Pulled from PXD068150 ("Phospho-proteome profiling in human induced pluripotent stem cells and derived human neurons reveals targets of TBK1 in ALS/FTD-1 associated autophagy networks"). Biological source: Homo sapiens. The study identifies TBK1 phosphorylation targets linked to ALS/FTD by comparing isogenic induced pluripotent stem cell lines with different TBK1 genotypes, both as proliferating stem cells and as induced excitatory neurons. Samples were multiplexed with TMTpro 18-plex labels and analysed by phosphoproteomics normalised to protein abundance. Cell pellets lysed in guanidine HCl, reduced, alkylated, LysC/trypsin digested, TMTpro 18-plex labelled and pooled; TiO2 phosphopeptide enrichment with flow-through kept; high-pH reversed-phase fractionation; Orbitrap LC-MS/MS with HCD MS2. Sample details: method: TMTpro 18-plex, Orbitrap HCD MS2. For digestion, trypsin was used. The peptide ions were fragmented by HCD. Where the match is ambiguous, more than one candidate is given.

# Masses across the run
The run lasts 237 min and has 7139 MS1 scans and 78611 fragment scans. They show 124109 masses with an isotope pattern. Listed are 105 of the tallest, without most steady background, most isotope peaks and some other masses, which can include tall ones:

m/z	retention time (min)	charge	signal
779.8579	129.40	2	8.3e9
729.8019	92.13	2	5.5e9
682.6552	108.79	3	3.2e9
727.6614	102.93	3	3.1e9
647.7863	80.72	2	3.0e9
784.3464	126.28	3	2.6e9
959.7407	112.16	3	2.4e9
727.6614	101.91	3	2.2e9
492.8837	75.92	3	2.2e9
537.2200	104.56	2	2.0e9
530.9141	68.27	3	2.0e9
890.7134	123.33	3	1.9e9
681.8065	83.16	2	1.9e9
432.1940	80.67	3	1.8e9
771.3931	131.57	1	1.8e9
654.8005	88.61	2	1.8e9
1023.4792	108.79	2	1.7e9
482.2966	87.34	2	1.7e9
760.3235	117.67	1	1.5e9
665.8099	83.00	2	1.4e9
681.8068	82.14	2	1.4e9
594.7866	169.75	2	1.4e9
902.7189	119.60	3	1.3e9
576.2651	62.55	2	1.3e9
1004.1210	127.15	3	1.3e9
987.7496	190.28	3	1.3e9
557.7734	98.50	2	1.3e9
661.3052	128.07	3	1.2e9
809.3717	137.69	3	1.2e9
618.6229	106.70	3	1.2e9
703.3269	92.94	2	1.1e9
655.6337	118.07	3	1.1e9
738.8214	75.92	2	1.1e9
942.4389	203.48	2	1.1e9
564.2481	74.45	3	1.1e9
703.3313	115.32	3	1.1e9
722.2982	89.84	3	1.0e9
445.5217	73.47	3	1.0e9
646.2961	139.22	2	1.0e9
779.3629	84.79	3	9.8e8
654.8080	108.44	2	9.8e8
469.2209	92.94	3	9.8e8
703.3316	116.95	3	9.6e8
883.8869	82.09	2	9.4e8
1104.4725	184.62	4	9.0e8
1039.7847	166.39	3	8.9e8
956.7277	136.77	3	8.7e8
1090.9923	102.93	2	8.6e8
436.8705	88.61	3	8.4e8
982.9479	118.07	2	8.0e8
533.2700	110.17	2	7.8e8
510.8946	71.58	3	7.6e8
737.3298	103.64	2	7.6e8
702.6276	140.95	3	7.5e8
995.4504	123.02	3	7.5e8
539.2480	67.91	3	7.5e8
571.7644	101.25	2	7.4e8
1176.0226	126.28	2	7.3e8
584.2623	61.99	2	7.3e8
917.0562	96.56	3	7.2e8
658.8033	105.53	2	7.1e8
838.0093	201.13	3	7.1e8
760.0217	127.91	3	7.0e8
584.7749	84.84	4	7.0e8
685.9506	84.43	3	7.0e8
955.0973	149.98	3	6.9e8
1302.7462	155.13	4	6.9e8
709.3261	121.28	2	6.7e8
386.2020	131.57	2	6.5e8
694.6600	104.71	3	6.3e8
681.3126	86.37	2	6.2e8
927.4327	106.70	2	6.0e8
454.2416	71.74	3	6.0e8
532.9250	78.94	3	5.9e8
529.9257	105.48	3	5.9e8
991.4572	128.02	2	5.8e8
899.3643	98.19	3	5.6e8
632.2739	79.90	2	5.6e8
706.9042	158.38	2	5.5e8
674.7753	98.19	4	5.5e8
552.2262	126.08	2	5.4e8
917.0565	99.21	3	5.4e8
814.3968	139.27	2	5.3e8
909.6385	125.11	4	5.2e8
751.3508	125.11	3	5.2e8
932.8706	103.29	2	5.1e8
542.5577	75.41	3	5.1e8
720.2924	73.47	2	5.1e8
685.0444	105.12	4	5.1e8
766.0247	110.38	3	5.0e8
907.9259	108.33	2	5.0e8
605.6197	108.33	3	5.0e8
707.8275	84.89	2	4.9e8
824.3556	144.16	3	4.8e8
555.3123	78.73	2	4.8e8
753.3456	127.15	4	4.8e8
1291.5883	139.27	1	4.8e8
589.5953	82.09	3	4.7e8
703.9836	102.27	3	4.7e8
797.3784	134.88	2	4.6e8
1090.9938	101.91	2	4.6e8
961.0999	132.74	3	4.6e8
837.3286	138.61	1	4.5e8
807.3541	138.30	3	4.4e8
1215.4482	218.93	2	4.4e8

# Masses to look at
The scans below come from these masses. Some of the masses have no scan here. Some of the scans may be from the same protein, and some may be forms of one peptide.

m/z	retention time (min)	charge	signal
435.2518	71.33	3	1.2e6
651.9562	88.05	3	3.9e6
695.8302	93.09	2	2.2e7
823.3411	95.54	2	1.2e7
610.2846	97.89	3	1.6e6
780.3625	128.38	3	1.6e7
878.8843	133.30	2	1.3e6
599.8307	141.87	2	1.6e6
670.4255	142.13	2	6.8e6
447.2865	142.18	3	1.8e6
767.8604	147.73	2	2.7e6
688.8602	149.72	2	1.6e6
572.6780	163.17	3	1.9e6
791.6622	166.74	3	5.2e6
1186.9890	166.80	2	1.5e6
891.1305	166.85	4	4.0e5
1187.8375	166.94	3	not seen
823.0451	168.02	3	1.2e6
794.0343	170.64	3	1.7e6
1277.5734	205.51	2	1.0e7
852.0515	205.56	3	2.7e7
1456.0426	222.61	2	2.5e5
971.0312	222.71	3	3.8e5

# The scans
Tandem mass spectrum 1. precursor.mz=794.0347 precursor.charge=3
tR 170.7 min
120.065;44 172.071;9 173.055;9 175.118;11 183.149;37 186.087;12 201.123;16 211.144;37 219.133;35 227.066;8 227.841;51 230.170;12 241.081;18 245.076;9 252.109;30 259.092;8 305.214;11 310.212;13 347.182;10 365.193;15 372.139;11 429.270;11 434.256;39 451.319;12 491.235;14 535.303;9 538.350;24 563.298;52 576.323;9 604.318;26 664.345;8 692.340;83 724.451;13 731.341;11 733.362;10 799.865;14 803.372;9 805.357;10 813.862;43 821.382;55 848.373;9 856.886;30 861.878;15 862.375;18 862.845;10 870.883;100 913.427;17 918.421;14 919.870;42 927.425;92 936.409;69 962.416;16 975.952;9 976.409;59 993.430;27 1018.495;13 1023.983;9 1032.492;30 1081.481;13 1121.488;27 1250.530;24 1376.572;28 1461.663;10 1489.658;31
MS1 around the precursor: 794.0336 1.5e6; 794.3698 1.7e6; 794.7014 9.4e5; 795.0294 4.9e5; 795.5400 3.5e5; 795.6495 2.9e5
Ions assigned: y1 (120.065) | int(DG) (173.055) | int(LP-CO) (183.149) | int(GQ) (186.087) | y2-H2O (201.123) | int(LP) (211.144) | y2 (219.133) | int(ED-H2O) (227.066) | int(EE-H2O) (241.081) | int(ED) (245.076) | int(HN) (252.109) | int(EE) (259.092) | tag ion (305.214) | int(PLV) (310.212) | int(IHN) (365.193) | y4 (429.270) | b1 (434.256) | a2 (535.303) | b2 (563.298) | a3 (664.345) | b3 (692.340) | b4-H2O (803.372) | b12-H3PO4 2+ (813.862) | b4 (821.382) | b12 2+ (862.845) | b13-H3PO4 2+ (870.883) | b13 2+ (919.870) | b14-H3PO4 2+ (927.425) | b5 (936.409) | b15-H3PO4 2+ (975.952) | b14 2+ (976.409) | b6 (993.430) | b16-H3PO4 2+ (1032.492) | b16 2+ (1081.481) | b7 (1121.488) | b8 (1250.530) | b10-H3PO4 (1376.572) | b11-H3PO4 (1489.658)
Best candidate: (tmtpro)-EEEEDGQEGS(ph)IHNLPLVT
Confidence in the match: confident

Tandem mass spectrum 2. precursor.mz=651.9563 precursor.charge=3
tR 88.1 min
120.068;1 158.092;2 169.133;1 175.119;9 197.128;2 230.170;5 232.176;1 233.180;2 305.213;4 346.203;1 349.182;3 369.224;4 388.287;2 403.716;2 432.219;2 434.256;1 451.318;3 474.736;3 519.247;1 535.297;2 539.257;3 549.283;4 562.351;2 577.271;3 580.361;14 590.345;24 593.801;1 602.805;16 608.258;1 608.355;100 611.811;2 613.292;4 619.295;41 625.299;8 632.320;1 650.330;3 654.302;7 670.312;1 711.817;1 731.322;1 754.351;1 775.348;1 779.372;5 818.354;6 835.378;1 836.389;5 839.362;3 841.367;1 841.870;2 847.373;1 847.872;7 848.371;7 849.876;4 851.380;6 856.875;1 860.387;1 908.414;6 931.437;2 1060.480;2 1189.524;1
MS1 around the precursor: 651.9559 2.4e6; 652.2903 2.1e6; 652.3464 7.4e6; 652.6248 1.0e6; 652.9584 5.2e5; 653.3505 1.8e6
Ions assigned: y1-NH3 (158.092) | y1 (175.119) | tag ion (305.213) | y3 (349.182) | y4-H3PO4 (432.219) | b1 (434.256) | y8-H3PO4 2+ (474.736) | y9-H3PO4 2+ (539.257) | b2 (549.283) | p-H3PO4 3+ (619.295) | b3-H2O (632.320) | b3 (650.330) | y11-H3PO4 2+ (654.302) | y12-H3PO4 2+ (711.817) | b10-H3PO4 2+ (754.351) | b4 (779.372) | y7-H3PO4 (835.378) | b5 (908.414)
Best candidate: (tmtpro)-EDTEEISC(cam)RT(ph)SSR
Confidence in the match: leaning
Alternatives: (tmtpro)-EDTEEIS(ph)C(cam)RTSSR, doubtful
The peaks do not settle the modification site.

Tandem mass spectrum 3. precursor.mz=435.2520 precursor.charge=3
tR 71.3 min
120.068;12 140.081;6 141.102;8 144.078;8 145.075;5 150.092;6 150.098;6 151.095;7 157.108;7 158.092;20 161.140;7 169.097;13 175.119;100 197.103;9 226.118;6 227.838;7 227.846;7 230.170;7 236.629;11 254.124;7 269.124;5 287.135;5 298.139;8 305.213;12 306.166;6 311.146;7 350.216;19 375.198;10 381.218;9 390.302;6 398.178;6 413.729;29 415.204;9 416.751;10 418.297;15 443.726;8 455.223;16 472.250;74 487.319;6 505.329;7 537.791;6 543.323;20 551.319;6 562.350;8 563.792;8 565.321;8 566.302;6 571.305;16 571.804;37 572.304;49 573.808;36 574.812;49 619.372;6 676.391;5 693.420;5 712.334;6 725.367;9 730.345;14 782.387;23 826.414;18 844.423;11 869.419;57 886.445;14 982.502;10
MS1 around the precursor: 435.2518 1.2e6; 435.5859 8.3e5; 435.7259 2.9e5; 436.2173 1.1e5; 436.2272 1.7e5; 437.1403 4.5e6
Ions assigned: int(PA-CO) (141.102) | y1-H2O (157.108) | y1-NH3 (158.092) | int(PA) (169.097) | y1 (175.119) | y4 2+ (236.629) | y2-NH3 (287.135) | int(PAE) (298.139) | tag ion (305.213) | y5-NH3 2+ (306.166) | y3 (375.198) | a1 (390.302) | b6 2+ (416.751) | b1 (418.297) | y9 2+ (443.726) | y4-NH3 (455.223) | y4 (472.250) | b2-H2O (487.319) | b2 (505.329) | b3 (562.350) | b9 2+ (565.321) | b4 (619.372) | b5 (676.391) | y7-NH3 (725.367) | y8-NH3 (782.387) | y9-NH3 (869.419) | y9 (886.445)
Best candidate: (tmtpro)-LSGGGRPAER
Confidence in the match: confident

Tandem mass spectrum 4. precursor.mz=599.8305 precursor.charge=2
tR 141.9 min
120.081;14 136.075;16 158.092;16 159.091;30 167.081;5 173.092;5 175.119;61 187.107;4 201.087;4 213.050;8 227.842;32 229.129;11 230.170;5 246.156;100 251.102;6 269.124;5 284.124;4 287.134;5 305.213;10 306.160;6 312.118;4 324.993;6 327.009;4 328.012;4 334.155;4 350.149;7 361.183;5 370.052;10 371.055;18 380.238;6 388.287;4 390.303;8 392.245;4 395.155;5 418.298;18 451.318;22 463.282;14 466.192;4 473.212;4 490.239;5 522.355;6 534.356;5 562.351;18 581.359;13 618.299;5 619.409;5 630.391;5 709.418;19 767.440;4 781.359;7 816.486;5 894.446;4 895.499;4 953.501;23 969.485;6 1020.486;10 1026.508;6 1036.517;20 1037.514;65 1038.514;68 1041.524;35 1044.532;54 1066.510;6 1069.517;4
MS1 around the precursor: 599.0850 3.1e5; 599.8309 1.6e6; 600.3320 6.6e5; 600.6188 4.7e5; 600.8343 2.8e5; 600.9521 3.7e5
Ions assigned: immonium Y (136.075) | y1-NH3 (158.092) | immonium W (159.091) | y1 (175.119) | y2-NH3 (229.129) | y2 (246.156) | tag ion (305.213) | y3 (361.183) | a1 (390.303) | b1 (418.298) | b2 (581.359) | y5 (618.299) | b3 (767.440) | y6 (781.359) | b5 (953.501)
Best candidate: (tmtpro)-IYWADAR
Confidence in the match: confident

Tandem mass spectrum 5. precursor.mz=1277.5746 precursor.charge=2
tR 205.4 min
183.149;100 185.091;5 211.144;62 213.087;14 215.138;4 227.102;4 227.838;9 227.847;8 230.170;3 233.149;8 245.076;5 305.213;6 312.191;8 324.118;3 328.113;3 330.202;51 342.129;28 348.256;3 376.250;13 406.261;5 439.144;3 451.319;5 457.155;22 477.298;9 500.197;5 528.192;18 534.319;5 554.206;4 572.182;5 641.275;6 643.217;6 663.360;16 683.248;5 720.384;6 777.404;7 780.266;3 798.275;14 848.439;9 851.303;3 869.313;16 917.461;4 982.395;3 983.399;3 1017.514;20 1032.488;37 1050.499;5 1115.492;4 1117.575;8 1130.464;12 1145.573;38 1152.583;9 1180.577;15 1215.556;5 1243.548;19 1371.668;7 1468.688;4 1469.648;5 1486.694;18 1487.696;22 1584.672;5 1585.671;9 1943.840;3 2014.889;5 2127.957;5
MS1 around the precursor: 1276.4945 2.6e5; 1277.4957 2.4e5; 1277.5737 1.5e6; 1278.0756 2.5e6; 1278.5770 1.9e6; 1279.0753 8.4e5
Ions assigned: y2-H2O (215.138) | y2 (233.149) | tag ion (305.213) | y3-H2O (312.191) | int(PED-H2O) (324.118) | int(DPD) (328.113) | y3 (330.202) | int(PED) (342.129) | a1 (348.256) | b1 (376.250) | int(EDPD) (457.155) | b2 (477.298) | int(PDEDA) (528.192) | b3 (534.319) | int(PEDPD) (554.206) | int(PDEDAI) (641.275) | b4 (663.360) | int(PEDPDE) (683.248) | b5 (720.384) | b6 (777.404) | b7 (848.439) | b8-H3PO4 (917.461) | b9-H3PO4 (1032.488) | b9 (1130.464) | b10-H3PO4 (1145.573) | a10 (1215.556) | b10 (1243.548) | b12-H3PO4 (1371.668) | b12 (1469.648) | b13-H3PO4 (1486.694) | b13-H3PO4 isotope (1487.696) | b13 (1584.672) | b13 isotope (1585.671)
Best candidate: (tmtpro)-ATGEGGAS(ph)DLPEDPDEDAIPIT
Confidence in the match: confident

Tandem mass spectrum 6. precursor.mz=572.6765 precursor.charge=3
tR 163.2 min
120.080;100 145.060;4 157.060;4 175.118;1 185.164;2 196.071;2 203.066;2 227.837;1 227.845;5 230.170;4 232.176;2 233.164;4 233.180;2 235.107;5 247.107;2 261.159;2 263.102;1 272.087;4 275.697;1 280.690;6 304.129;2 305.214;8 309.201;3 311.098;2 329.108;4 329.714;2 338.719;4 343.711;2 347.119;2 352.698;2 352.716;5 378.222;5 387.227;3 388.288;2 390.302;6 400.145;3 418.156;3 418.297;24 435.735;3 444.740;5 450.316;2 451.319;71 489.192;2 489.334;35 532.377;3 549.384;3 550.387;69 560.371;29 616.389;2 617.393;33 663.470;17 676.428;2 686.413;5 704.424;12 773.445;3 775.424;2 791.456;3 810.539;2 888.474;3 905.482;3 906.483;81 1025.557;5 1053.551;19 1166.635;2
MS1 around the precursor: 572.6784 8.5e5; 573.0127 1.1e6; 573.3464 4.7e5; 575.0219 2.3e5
Ions assigned: immonium F (120.080) | int(GS) (145.060) | int(SD) (203.066) | int(FL-CO) (233.164) | int(DF-CO) (235.107) | int(FL) (261.159) | int(DF) (263.102) | y2 2+ (275.697) | tag ion (305.214) | int(GSSD) (347.119) | a1 (390.302) | b1 (418.297) | y1 (451.319) | b2 (489.334) | a3 (532.377) | y2 (550.387) | b3 (560.371) | b4 (617.393) | y3 (663.470) | a5 (676.428) | b5-H2O (686.413) | b5 (704.424) | b6-H2O (773.445) | b6 (791.456) | y4 (810.539) | b7-H2O (888.474) | b7 (906.483) | a8 (1025.557) | b8 (1053.551) | b9 (1166.635)
Best candidate: (tmtpro)-IAAGSSDFLVK(tmtpro)
Confidence in the match: confident

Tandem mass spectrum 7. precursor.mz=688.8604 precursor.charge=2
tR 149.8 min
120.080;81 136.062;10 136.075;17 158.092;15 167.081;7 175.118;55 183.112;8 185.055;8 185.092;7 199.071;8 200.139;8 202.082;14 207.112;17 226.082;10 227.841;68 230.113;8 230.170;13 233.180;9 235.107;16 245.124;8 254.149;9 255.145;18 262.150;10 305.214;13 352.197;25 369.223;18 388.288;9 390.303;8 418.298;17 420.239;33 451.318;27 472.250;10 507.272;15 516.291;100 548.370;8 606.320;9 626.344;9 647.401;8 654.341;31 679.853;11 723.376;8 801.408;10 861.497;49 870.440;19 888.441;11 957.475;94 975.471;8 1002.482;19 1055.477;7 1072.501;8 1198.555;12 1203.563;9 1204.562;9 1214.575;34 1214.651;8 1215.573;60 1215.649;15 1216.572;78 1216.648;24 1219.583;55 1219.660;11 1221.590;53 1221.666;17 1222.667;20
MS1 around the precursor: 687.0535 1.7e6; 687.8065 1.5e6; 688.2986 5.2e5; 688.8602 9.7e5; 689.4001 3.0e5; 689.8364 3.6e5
Ions assigned: immonium F (120.080) | y1-NH3 (158.092) | y1 (175.118) | y2-NH3 (245.124) | y2 (262.150) | tag ion (305.214) | b1 (420.239) | y4-NH3 (472.250) | b2 (507.272) | a3 (626.344) | b3 (654.341) | p-H2O 2+ (679.853) | y6 (723.376) | b4 (801.408) | y7 (870.440) | b5 (888.441) | y8 (957.475) | b6 (1002.482)
Best candidate: (tmtpro)-DSFFSNISR
Confidence in the match: confident

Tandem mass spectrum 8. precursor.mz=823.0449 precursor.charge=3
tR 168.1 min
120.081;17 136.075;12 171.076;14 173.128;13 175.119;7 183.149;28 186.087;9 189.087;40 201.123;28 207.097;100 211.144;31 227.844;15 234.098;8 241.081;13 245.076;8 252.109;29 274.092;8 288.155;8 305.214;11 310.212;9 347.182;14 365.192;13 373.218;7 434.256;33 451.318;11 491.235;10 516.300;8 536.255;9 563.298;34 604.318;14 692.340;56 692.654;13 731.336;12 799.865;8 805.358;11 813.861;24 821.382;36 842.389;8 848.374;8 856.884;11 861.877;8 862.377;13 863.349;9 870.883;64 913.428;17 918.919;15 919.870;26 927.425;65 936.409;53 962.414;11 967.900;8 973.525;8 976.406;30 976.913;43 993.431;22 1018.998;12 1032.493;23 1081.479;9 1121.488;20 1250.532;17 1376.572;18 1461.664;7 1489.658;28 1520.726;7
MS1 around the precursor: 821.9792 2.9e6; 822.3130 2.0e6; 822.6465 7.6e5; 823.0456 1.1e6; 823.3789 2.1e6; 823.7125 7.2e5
Relative to scan 1, this peptide measures about 87.03 Da heavier. Shared peaks include scan 1's b4, b5, b6, b7, b8, b13 2+, b14 2+ and b16 2+. Moved by the same mass: scan 1's y1 to 207.097 (y2 here), y4 to 516.300 (y5 here).
Ions assigned: int(VT-CO) (173.128) | int(LP-CO) (183.149) | int(GQ) (186.087) | y2-H2O (189.087) | int(VT) (201.123) | y2 (207.097) | int(LP) (211.144) | int(ED) (245.076) | int(HN) (252.109) | y3-H2O (288.155) | tag ion (305.214) | int(PLV) (310.212) | int(IHN) (365.192) | b1 (434.256) | y5 (516.300) | b2 (563.298) | b3 (692.340) | b12-H3PO4 2+ (813.861) | b4 (821.382) | b13-H3PO4 2+ (870.883) | b13 2+ (919.870) | b14-H3PO4 2+ (927.425) | b5 (936.409) | b14-NH3 2+ (967.900) | b14 2+ (976.406) | b14 2+ isotope (976.913) | b6 (993.431) | b16-H3PO4 2+ (1032.493) | b16 2+ (1081.479) | b7 (1121.488) | b8 (1250.532) | b10-H3PO4 (1376.572) | b11-H3PO4 (1489.658)
Best candidate: (tmtpro)-EEEEDGQEGS(ph)IHNLPLVTS
Confidence in the match: confident

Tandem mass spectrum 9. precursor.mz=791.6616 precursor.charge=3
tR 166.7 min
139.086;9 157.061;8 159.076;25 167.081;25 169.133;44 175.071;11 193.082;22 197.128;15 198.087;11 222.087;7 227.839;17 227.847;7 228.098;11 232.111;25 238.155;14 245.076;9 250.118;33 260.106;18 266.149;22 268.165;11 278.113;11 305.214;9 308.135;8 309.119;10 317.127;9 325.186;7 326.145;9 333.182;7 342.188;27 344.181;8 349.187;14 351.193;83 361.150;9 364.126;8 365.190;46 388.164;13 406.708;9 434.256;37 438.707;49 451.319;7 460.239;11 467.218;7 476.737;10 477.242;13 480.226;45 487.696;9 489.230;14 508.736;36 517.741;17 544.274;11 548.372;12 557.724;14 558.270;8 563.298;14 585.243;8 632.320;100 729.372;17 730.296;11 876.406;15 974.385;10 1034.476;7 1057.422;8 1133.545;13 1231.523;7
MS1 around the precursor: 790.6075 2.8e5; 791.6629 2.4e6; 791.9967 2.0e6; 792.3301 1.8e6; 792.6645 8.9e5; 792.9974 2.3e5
Ions assigned: y2-H2O (175.071) | y2 (193.082) | int(PVA) (268.165) | tag ion (305.214) | int(GVC(cam)) (317.127) | int(S(ph)PV) (364.126) | int(C(cam)VQ) (388.164) | b1 (434.256) | y5 (460.239) | b2 (563.298) | b3-H3PO4 (632.320) | b4-H3PO4 (729.372) | b3 (730.296) | b5-H3PO4 (876.406) | b5 (974.385) | b7-H3PO4 (1034.476) | b6-H2O (1057.422) | b8-H3PO4 (1133.545) | b8 (1231.523)
Best candidate: (tmtpro)-EES(ph)PM(ox)TGVC(cam)VQQS(ph)PVASS
Confidence in the match: confident

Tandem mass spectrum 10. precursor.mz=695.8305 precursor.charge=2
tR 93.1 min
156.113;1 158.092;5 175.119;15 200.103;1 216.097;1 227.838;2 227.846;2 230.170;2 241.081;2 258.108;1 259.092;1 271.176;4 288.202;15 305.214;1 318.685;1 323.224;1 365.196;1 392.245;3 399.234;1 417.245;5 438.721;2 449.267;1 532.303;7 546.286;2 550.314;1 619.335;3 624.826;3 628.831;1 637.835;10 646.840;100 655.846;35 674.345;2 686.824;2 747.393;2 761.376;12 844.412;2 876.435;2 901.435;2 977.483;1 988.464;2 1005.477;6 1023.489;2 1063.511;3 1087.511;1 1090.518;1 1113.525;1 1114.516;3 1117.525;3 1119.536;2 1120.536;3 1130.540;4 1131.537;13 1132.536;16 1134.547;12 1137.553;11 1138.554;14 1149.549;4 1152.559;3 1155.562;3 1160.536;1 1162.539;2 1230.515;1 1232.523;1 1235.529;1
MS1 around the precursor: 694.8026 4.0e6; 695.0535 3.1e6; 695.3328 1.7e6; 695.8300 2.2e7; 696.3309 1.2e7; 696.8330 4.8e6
Ions assigned: y1-NH3 (158.092) | y1 (175.119) | int(SQ) (216.097) | int(EE-H2O) (241.081) | int(QE) (258.108) | int(EE) (259.092) | y2-NH3 (271.176) | y2 (288.202) | tag ion (305.214) | b1 (392.245) | y3-H2O (399.234) | y3 (417.245) | b2 (449.267) | b3-H3PO4 (532.303) | y4 (546.286) | b4-H3PO4 (619.335) | p-H3PO4 2+ (646.840) | y5 (674.345) | p-H2O 2+ (686.824) | b5-H3PO4 (747.393) | y6 (761.376) | y7-H3PO4 (844.412) | b6-H3PO4 (876.435) | y8-H3PO4 (901.435) | b7-H3PO4 (1005.477)
Best candidate: (tmtpro)-SGT(ph)SQEELR
Confidence in the match: leaning
Alternatives: (tmtpro)-SGTS(ph)QEELR, doubtful
The peaks do not settle the modification site.

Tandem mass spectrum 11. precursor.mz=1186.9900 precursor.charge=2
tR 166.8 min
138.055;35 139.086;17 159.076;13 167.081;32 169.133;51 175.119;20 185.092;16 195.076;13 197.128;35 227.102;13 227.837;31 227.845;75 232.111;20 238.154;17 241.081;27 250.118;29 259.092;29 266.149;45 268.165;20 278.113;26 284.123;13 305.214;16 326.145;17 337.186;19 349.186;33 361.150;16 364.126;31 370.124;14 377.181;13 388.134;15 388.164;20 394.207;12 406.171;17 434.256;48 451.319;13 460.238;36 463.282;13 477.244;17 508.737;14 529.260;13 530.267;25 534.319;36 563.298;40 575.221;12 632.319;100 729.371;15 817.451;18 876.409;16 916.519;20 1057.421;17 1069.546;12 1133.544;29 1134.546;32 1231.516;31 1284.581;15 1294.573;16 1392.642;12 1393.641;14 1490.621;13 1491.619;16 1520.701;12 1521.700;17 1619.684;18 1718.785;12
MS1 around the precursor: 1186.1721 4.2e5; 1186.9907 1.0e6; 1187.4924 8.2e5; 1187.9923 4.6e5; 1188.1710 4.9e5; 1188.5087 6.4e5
The same neutral mass as scan 9, at another charge and at about the same time. Recurring here: that scan's b1, b2, b8 and y5.
Ions assigned: int(PVA) (268.165) | tag ion (305.214) | int(S(ph)PV) (364.126) | int(C(cam)VQ) (388.164) | b1 (434.256) | y5 (460.238) | y6-H3PO4 (529.260) | b2 (563.298) | b3-H3PO4 (632.319) | b4-H3PO4 (729.371) | b5-H3PO4 (876.409) | b6-H2O (1057.421) | b8-H3PO4 (1133.544) | b8-H3PO4 isotope (1134.546) | b8 (1231.516) | b10-H3PO4 (1392.642) | b10-H3PO4 isotope (1393.641) | b10 (1490.621) | b10 isotope (1491.619) | b11-H3PO4 (1520.701) | b11-H3PO4 isotope (1521.700)
Best candidate: (tmtpro)-EES(ph)PM(ox)TGVC(cam)VQQS(ph)PVASS
Confidence in the match: confident

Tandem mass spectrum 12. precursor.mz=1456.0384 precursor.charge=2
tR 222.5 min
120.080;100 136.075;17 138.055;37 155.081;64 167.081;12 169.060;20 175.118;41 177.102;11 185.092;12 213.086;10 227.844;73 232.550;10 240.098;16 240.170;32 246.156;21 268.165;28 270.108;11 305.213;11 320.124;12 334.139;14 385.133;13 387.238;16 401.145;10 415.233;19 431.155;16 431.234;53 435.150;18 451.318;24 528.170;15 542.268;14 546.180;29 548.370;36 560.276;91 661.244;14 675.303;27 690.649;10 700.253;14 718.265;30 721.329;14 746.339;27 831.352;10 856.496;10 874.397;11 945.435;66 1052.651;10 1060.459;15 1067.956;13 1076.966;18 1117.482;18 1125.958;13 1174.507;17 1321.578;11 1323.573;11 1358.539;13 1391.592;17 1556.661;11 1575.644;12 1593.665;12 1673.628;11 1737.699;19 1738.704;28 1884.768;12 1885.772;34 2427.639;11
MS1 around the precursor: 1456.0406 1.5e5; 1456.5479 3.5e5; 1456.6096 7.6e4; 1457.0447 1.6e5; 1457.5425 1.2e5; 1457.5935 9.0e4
Ions assigned: immonium F (120.080) | immonium Y (136.075) | int(PG) (155.081) | b2-H2O (169.060) | y1 (175.118) | int(DP-CO) (185.092) | int(DP) (213.086) | y2 (246.156) | int(PGI) (268.165) | int(DPG) (270.108) | int(GFD) (320.124) | b3 (334.139) | int(DDPG) (385.133) | int(PGIF) (415.233) | b4-H2O (431.155) | y4 (431.234) | int(GFDD) (435.150) | y5-H2O (542.268) | b5-H2O (546.180) | y5 (560.276) | b6 (661.244) | y6 (675.303) | b7-H2O (700.253) | b7 (718.265) | y7 (746.339) | b8 (831.352) | y8 (874.397) | y9 (945.435) | y10 (1060.459) | y11 (1117.482) | y12 (1174.507) | y13 (1321.578)
Best candidate: (ac)-SGFDDPGIFYS(ph)DS(ph)FGGDAQADEGQAR
Confidence in the match: tentative
Alternatives: (ac)-SGFDDPGIFY(ph)SDS(ph)FGGDAQADEGQAR, doubtful; (ac)-SGFDDPGIFY(ph)S(ph)DSFGGDAQADEGQAR, doubtful
The peaks do not settle the modification site.

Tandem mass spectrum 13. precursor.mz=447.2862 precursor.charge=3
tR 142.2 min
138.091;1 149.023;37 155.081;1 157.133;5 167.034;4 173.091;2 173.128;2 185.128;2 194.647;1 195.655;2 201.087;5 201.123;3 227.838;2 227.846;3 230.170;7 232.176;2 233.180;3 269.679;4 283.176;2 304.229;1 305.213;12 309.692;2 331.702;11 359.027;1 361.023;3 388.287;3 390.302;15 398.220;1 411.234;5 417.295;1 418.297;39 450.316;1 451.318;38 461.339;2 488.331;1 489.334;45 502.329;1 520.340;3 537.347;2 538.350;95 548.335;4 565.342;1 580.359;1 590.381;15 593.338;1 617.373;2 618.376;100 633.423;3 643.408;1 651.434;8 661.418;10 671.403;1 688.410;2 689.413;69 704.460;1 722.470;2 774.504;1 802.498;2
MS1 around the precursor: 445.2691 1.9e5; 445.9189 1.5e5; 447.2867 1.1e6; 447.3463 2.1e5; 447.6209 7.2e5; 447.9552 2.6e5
Ions assigned: int(AL-CO) (157.133) | int(AE-CO) (173.091) | int(LS-CO) (173.128) | int(AL) (185.128) | int(AE) (201.087) | int(LS) (201.123) | y2 2+ (269.679) | tag ion (305.213) | a1 (390.302) | b1 (418.297) | y1 (451.318) | a2 (461.339) | b2 (489.334) | y2-H2O (520.340) | y2 (538.350) | a3 (590.381) | b3 (618.376) | y3-H2O (633.423) | y3 (651.434) | a4 (661.418) | b4-H2O (671.403) | b4 (689.413) | y4-H2O (704.460) | y4 (722.470) | a5 (774.504) | b5 (802.498)
Best candidate: (tmtpro)-IAEALSK(tmtpro)
Confidence in the match: confident

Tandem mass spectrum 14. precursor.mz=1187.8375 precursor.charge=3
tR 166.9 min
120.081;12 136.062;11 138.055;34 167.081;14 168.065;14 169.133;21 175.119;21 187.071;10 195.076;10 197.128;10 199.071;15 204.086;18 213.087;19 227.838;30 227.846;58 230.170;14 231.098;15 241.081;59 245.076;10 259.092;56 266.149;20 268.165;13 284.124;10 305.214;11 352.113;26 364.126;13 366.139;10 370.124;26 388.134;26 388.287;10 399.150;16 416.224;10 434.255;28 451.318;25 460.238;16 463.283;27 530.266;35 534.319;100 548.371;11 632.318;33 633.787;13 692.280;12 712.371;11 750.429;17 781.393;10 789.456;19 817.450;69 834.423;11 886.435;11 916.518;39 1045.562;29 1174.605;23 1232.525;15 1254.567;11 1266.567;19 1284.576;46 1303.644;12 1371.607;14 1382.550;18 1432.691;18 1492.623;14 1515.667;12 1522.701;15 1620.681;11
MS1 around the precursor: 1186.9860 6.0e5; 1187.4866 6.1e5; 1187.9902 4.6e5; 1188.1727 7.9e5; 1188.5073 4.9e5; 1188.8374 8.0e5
Ions assigned: y1 (175.119) | int(PGE) (284.124) | tag ion (305.214) | int(EEE-H2O) (370.124) | int(EEE) (388.134) | int(PGED) (399.150) | y4 (416.224) | b2 (463.283) | y6 (530.266) | b3 (534.319) | y8-H3PO4 (712.371) | a5 (789.456) | b5 (817.450) | y10-H3PO4 (886.435) | b6 (916.518) | b7 (1045.562) | b8 (1174.605) | y14-H3PO4 (1284.576) | b9 (1303.644) | y15-H3PO4 (1371.607) | y14 (1382.550) | b10 (1432.691) | y17-H3PO4 (1515.667)
Best candidate: (tmtpro)-GTAPWVEEEEEEEEGSSPGEDSSS(ph)LGGGPSR
Confidence in the match: leaning
Alternatives: (tmtpro)-GTAPWVEEEEEEEEGSSPGEDS(ph)SSLGGGPSR, doubtful; (tmtpro)-GTAPWVEEEEEEEEGSSPGEDSS(ph)SLGGGPSR, doubtful
The peaks do not settle the modification site.

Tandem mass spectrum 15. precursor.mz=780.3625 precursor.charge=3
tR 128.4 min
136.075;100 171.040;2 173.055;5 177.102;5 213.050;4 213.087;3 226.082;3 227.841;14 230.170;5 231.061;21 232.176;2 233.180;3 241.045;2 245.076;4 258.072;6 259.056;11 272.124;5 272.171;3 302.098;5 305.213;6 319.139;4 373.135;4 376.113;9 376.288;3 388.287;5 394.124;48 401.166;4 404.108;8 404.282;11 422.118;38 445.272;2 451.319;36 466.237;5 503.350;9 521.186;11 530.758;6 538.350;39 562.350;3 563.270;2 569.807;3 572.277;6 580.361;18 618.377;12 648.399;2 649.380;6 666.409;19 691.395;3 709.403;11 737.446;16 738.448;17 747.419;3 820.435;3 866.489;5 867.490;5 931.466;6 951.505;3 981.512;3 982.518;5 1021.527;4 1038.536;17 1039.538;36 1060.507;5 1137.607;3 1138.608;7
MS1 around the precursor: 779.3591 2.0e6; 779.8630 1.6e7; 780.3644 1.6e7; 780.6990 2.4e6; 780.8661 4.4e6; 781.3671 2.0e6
Ions assigned: tag ion (305.213) | a1 (376.288) | b1 (404.282) | y1 (451.319) | b2 (503.350) | y2-H2O (562.350) | y2 (580.361) | b3 (618.377) | y3-H2O (691.395) | y3 (709.403) | b4 (747.419) | y4-NH3 (820.435) | b6-H3PO4 (931.466) | y5 (951.505) | b7-H3PO4 (1060.507)
Best candidate: (tmtpro)-VVDES(ph)DETENQEEK(tmtpro)
Confidence in the match: confident

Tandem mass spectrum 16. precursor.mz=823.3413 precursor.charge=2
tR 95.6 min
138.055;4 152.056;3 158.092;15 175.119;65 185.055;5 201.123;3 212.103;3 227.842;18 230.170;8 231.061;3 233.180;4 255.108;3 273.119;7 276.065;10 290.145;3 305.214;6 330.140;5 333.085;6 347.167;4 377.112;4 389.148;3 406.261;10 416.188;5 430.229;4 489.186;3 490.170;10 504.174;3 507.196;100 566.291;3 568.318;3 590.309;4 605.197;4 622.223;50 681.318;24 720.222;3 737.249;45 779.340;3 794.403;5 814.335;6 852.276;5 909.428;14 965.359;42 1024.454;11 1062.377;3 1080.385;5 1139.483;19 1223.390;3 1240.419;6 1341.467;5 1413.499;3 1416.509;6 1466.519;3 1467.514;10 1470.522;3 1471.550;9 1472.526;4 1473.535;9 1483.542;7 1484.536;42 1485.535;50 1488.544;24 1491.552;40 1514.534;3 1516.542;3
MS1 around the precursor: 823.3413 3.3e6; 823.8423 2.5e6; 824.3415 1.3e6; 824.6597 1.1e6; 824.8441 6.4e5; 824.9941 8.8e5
Ions assigned: y1-NH3 (158.092) | y1 (175.119) | int(DD) (231.061) | y2-NH3 (273.119) | int(C(cam)D) (276.065) | y2 (290.145) | tag ion (305.214) | y3-NH3 (330.140) | int(DC(cam)G) (333.085) | y3 (347.167) | int(C(cam)DL) (389.148) | b1 (406.261) | y4-H2O (489.186) | y4-NH3 (490.170) | int(C(cam)DLD) (504.174) | y4 (507.196) | b2 (566.291) | y5-NH3 (605.197) | y5 (622.223) | b3 (681.318) | y6-NH3 (720.222) | y6 (737.249) | b4 (794.403) | p-H2O 2+ (814.335) | y7 (852.276) | b5 (909.428) | y8 (965.359) | b6 (1024.454) | y9-H2O (1062.377) | y9 (1080.385) | b7 (1139.483) | y10-NH3 (1223.390) | y10 (1240.419) | b10 (1471.550)
Best candidate: (tmtpro)-TC(cam)DLDDDC(cam)GDR
Confidence in the match: confident

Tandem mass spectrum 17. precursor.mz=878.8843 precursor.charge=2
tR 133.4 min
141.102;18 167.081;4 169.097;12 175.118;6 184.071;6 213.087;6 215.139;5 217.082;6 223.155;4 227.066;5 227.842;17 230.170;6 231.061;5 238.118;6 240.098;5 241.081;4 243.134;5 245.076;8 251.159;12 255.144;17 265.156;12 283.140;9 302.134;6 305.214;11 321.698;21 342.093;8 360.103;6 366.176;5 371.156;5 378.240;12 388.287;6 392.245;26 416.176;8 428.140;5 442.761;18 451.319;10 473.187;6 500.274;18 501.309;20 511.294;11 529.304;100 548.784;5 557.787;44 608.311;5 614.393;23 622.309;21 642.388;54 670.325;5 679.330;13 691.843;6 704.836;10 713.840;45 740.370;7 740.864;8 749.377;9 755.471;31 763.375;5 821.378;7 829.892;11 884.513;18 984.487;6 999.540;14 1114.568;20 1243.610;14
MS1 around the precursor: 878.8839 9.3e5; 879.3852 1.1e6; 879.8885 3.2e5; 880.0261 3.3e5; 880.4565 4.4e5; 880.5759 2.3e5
Ions assigned: int(LE-CO) (215.139) | int(ED-CO) (217.082) | int(ED-H2O) (227.066) | int(DD) (231.061) | int(LE) (243.134) | int(ED) (245.076) | y3-H3PO4 (302.134) | tag ion (305.214) | int(EDD-H2O) (342.093) | int(EDD) (360.103) | b1 (392.245) | y4-H3PO4 (416.176) | int(LEDD) (473.187) | b6 2+ (500.274) | a2 (501.309) | b2-H2O (511.294) | b2 (529.304) | b7-H2O 2+ (548.784) | b7 2+ (557.787) | a3 (614.393) | b8 2+ (622.309) | b3 (642.388) | b9-H2O 2+ (670.325) | b9 2+ (679.330) | b10-H3PO4 2+ (713.840) | b4 (755.471) | b11-H3PO4 2+ (763.375) | p-H3PO4 2+ (829.892) | b5 (884.513) | b6 (999.540) | b7 (1114.568) | b8 (1243.610)
Best candidate: (tmtpro)-SHILEDDENS(ph)VD
Confidence in the match: confident

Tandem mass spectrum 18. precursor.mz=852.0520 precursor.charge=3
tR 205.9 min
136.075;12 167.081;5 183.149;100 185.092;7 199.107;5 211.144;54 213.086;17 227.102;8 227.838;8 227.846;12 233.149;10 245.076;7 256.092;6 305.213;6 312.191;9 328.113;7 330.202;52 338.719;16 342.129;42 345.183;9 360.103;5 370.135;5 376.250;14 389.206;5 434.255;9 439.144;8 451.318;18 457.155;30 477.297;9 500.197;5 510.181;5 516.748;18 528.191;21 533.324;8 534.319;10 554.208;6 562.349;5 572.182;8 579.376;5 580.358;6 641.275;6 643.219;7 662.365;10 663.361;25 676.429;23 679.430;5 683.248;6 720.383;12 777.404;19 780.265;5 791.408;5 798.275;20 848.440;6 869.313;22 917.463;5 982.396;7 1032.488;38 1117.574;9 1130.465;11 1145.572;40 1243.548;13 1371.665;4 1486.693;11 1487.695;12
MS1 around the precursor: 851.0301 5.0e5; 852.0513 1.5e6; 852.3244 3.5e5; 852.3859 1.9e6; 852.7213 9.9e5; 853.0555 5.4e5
Same neutral mass as scan 5, in a different charge state. Recurring here: that scan's b4, b5, b6, b7, b9, b10, y2 and y3.
Ions assigned: y2 (233.149) | tag ion (305.213) | y3-H2O (312.191) | int(DPD) (328.113) | y3 (330.202) | int(PED) (342.129) | int(DED) (360.103) | b1 (376.250) | int(EDPD) (457.155) | b2 (477.297) | int(PDEDA) (528.191) | b3 (534.319) | int(PEDPD) (554.208) | int(PDEDAI) (641.275) | b4 (663.361) | int(PEDPDE) (683.248) | b5 (720.383) | b6 (777.404) | b7 (848.440) | b8-H3PO4 (917.463) | b9-H3PO4 (1032.488) | b9 (1130.465) | b10-H3PO4 (1145.572) | b10 (1243.548) | b12-H3PO4 (1371.665) | b13-H3PO4 (1486.693) | b13-H3PO4 isotope (1487.695)
Best candidate: (tmtpro)-ATGEGGAS(ph)DLPEDPDEDAIPIT
Confidence in the match: confident

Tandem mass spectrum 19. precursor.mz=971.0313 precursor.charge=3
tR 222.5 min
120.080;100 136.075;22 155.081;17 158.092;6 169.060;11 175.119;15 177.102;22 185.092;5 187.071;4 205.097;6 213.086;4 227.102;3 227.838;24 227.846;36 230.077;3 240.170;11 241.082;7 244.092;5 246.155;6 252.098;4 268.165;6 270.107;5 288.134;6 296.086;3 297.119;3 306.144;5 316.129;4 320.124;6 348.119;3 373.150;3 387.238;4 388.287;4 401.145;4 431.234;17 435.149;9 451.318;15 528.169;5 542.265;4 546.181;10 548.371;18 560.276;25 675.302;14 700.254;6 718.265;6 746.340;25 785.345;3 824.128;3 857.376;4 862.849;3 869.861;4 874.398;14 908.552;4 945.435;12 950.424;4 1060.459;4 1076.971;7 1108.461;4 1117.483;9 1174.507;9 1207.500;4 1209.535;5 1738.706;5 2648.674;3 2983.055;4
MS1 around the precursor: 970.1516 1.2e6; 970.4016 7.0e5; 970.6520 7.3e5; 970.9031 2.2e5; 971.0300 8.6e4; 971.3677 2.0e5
Ions assigned: immonium F (120.080) | immonium Y (136.075) | int(PG) (155.081) | y1-NH3 (158.092) | b2-H2O (169.060) | y1 (175.119) | int(GF-CO) (177.102) | int(DP-CO) (185.092) | b2 (187.071) | int(GF) (205.097) | int(DP) (213.086) | int(GGD) (230.077) | int(GDA) (244.092) | y2 (246.155) | int(PGI) (268.165) | int(DPG) (270.107) | a3 (306.144) | b3-H2O (316.129) | int(GFD) (320.124) | y4 (431.234) | int(GFDD) (435.149) | y5-H2O (542.265) | b5-H2O (546.181) | y5 (560.276) | y6 (675.302) | b7-H2O (700.254) | b7 (718.265) | y7 (746.340) | y8-NH3 (857.376) | y8 (874.398) | y9 (945.435) | y10 (1060.459) | y11 (1117.483) | y12 (1174.507)
Best candidate: (ac)-SGFDDPGIFYS(ph)DS(ph)FGGDAQADEGQAR
Confidence in the match: tentative
Alternatives: (ac)-SGFDDPGIFY(ph)SDS(ph)FGGDAQADEGQAR, doubtful; (ac)-SGFDDPGIFY(ph)S(ph)DSFGGDAQADEGQAR, doubtful; (ac)-S(ph)GFDDPGIFYSDS(ph)FGGDAQADEGQAR, doubtful
The peaks do not settle the modification site.

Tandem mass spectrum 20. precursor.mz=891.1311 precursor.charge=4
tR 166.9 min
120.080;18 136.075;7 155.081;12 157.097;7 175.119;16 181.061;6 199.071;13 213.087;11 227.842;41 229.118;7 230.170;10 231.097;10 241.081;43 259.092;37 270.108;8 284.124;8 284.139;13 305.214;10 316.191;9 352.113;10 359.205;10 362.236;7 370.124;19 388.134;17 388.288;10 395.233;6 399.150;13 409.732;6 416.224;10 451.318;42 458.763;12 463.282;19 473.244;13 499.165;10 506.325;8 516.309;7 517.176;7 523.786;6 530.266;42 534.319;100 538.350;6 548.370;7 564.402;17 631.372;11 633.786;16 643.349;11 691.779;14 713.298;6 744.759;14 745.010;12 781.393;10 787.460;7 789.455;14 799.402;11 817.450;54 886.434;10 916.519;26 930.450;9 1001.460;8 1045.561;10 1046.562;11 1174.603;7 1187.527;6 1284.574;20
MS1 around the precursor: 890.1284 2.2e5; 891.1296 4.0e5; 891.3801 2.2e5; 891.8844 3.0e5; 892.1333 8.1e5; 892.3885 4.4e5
Ions assigned: int(PG) (155.081) | y1 (175.119) | int(VE) (229.118) | int(EE-CO) (231.097) | int(EE-H2O) (241.081) | int(EE) (259.092) | int(PGE) (284.124) | int(PW) (284.139) | tag ion (305.214) | y3 (359.205) | b1 (362.236) | int(EEE-H2O) (370.124) | int(EEE) (388.134) | int(PGED) (399.150) | y4 (416.224) | b2 (463.282) | y5 (473.244) | a3 (506.325) | b3-H2O (516.309) | int(EEEE) (517.176) | y6 (530.266) | b3 (534.319) | b4 (631.372) | y7 (643.349) | y14 2+ (691.779) | a5 (789.455) | y9-H3PO4 (799.402) | b5 (817.450) | y10-H3PO4 (886.434) | b6 (916.519) | y11-H3PO4 (1001.460) | b7 (1045.561) | b7 isotope (1046.562) | b8 (1174.603) | y13-H3PO4 (1187.527) | y14-H3PO4 (1284.574)
Best candidate: (tmtpro)-GTAPWVEEEEEEEEGSSPGEDSS(ph)SLGGGPSR
Confidence in the match: tentative
Alternatives: (tmtpro)-GTAPWVEEEEEEEEGSSPGEDSSS(ph)LGGGPSR, tentative; (tmtpro)-GTAPWVEEEEEEEEGSSPGEDS(ph)SSLGGGPSR, doubtful
The peaks do not settle the modification site.

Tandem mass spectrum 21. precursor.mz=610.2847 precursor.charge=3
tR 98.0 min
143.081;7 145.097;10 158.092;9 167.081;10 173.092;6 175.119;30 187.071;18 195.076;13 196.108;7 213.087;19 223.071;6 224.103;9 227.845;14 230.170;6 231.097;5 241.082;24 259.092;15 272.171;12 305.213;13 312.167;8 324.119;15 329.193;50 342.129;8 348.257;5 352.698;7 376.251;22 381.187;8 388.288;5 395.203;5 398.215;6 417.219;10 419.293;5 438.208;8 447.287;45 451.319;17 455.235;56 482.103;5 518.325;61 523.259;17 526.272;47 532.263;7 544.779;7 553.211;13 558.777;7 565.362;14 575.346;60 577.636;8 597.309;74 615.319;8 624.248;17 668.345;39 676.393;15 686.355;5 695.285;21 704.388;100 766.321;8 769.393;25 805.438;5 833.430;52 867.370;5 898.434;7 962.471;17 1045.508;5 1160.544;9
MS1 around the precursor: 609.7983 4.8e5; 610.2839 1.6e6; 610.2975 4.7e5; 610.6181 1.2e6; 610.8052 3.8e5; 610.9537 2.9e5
Ions assigned: int(AA) (143.081) | int(TA-CO) (145.097) | y1-NH3 (158.092) | int(TA) (173.092) | y1 (175.119) | int(GE) (187.071) | int(ET-H2O) (213.087) | int(ET) (231.097) | int(EE-H2O) (241.082) | int(EE) (259.092) | tag ion (305.213) | y3-NH3 (312.167) | y3 (329.193) | a1 (348.257) | b1 (376.251) | y4-H3PO4 (398.215) | a2 (419.293) | b2 (447.287) | y5-H3PO4 (455.235) | b3 (518.325) | y6-H3PO4 (526.272) | y5 (553.211) | b4 (575.346) | y7-H3PO4 (597.309) | y6 (624.248) | y8-H3PO4 (668.345) | a5 (676.393) | y7 (695.285) | b5 (704.388) | y8 (766.321) | y9-H3PO4 (769.393) | a6 (805.438) | b6 (833.430) | y9 (867.370) | y10-H3PO4 (898.434) | b7 (962.471) | b8-H2O (1045.508)
Best candidate: (tmtpro)-AAAGEEETAAAGS(ph)PGR
Confidence in the match: confident

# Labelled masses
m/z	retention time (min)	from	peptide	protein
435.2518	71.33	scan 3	(tmtpro)-LSGGGRPAER	NUMBL
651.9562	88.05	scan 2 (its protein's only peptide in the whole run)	(tmtpro)-EDTEEISC(cam)RT(ph)SSR (site uncertain)	BCL10 (rests on one peptide)
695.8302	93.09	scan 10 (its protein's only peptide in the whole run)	(tmtpro)-SGT(ph)SQEELR (site uncertain)	KIF1A (rests on one peptide)
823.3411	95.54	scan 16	(tmtpro)-TC(cam)DLDDDC(cam)GDR	LRP1
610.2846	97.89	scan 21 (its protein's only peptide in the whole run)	(tmtpro)-AAAGEEETAAAGS(ph)PGR	CREBZF (rests on one peptide)
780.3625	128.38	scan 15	(tmtpro)-VVDES(ph)DETENQEEK(tmtpro)	WDHD1
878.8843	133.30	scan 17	(tmtpro)-SHILEDDENS(ph)VD	WDHD1
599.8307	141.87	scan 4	(tmtpro)-IYWADAR	LRP1
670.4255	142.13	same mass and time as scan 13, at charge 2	(tmtpro)-IAEALSK(tmtpro)	MCM5
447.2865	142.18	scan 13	(tmtpro)-IAEALSK(tmtpro)	MCM5
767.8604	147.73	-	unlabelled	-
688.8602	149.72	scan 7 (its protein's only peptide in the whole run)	(tmtpro)-DSFFSNISR	TBC1D5 (rests on one peptide)
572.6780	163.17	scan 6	(tmtpro)-IAAGSSDFLVK(tmtpro)	WDHD1
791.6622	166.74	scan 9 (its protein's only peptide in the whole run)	(tmtpro)-EES(ph)PM(ox)TGVC(cam)VQQS(ph)PVASS	DYRK1A (rests on one peptide)
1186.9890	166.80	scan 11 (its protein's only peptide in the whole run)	(tmtpro)-EES(ph)PM(ox)TGVC(cam)VQQS(ph)PVASS	DYRK1A (rests on one peptide)
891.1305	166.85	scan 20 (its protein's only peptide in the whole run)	(tmtpro)-GTAPWVEEEEEEEEGSSPGEDSS(ph)SLGGGPSR (site uncertain)	LMTK3 (rests on one peptide)
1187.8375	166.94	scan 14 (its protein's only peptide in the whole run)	(tmtpro)-GTAPWVEEEEEEEEGSSPGEDSSS(ph)LGGGPSR (site uncertain)	LMTK3 (rests on one peptide)
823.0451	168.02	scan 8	(tmtpro)-EEEEDGQEGS(ph)IHNLPLVTS	WDHD1
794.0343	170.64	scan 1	(tmtpro)-EEEEDGQEGS(ph)IHNLPLVT	WDHD1
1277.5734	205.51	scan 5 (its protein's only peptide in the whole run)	(tmtpro)-ATGEGGAS(ph)DLPEDPDEDAIPIT	RNF113A (rests on one peptide)
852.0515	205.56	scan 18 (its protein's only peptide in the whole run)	(tmtpro)-ATGEGGAS(ph)DLPEDPDEDAIPIT	RNF113A (rests on one peptide)
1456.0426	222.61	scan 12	(ac)-SGFDDPGIFYS(ph)DS(ph)FGGDAQADEGQAR (site uncertain)	MCM5
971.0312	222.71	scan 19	(ac)-SGFDDPGIFYS(ph)DS(ph)FGGDAQADEGQAR (site uncertain)	MCM5

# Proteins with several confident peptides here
- Scans 1, 6, 8, 15 and 17: 5 peptides of WD repeat and HMG-box DNA-binding protein 1 (WDHD1, O75717). These scans cover residues 109-119, 374-385, 398-416 and 1086-1099 of its 1129 residues.
- Scans 4 and 16: 2 peptides of Prolow-density lipoprotein receptor-related protein 1 (LRP1, Q07954). These scans cover residues 954-964 and 3203-3209 of its 4544 residues.
- Scans 12, 13 and 19: 2 peptides of DNA replication licensing factor MCM5 (MCM5, P33992). These scans cover residues 2-27 and 619-625 of its 734 residues.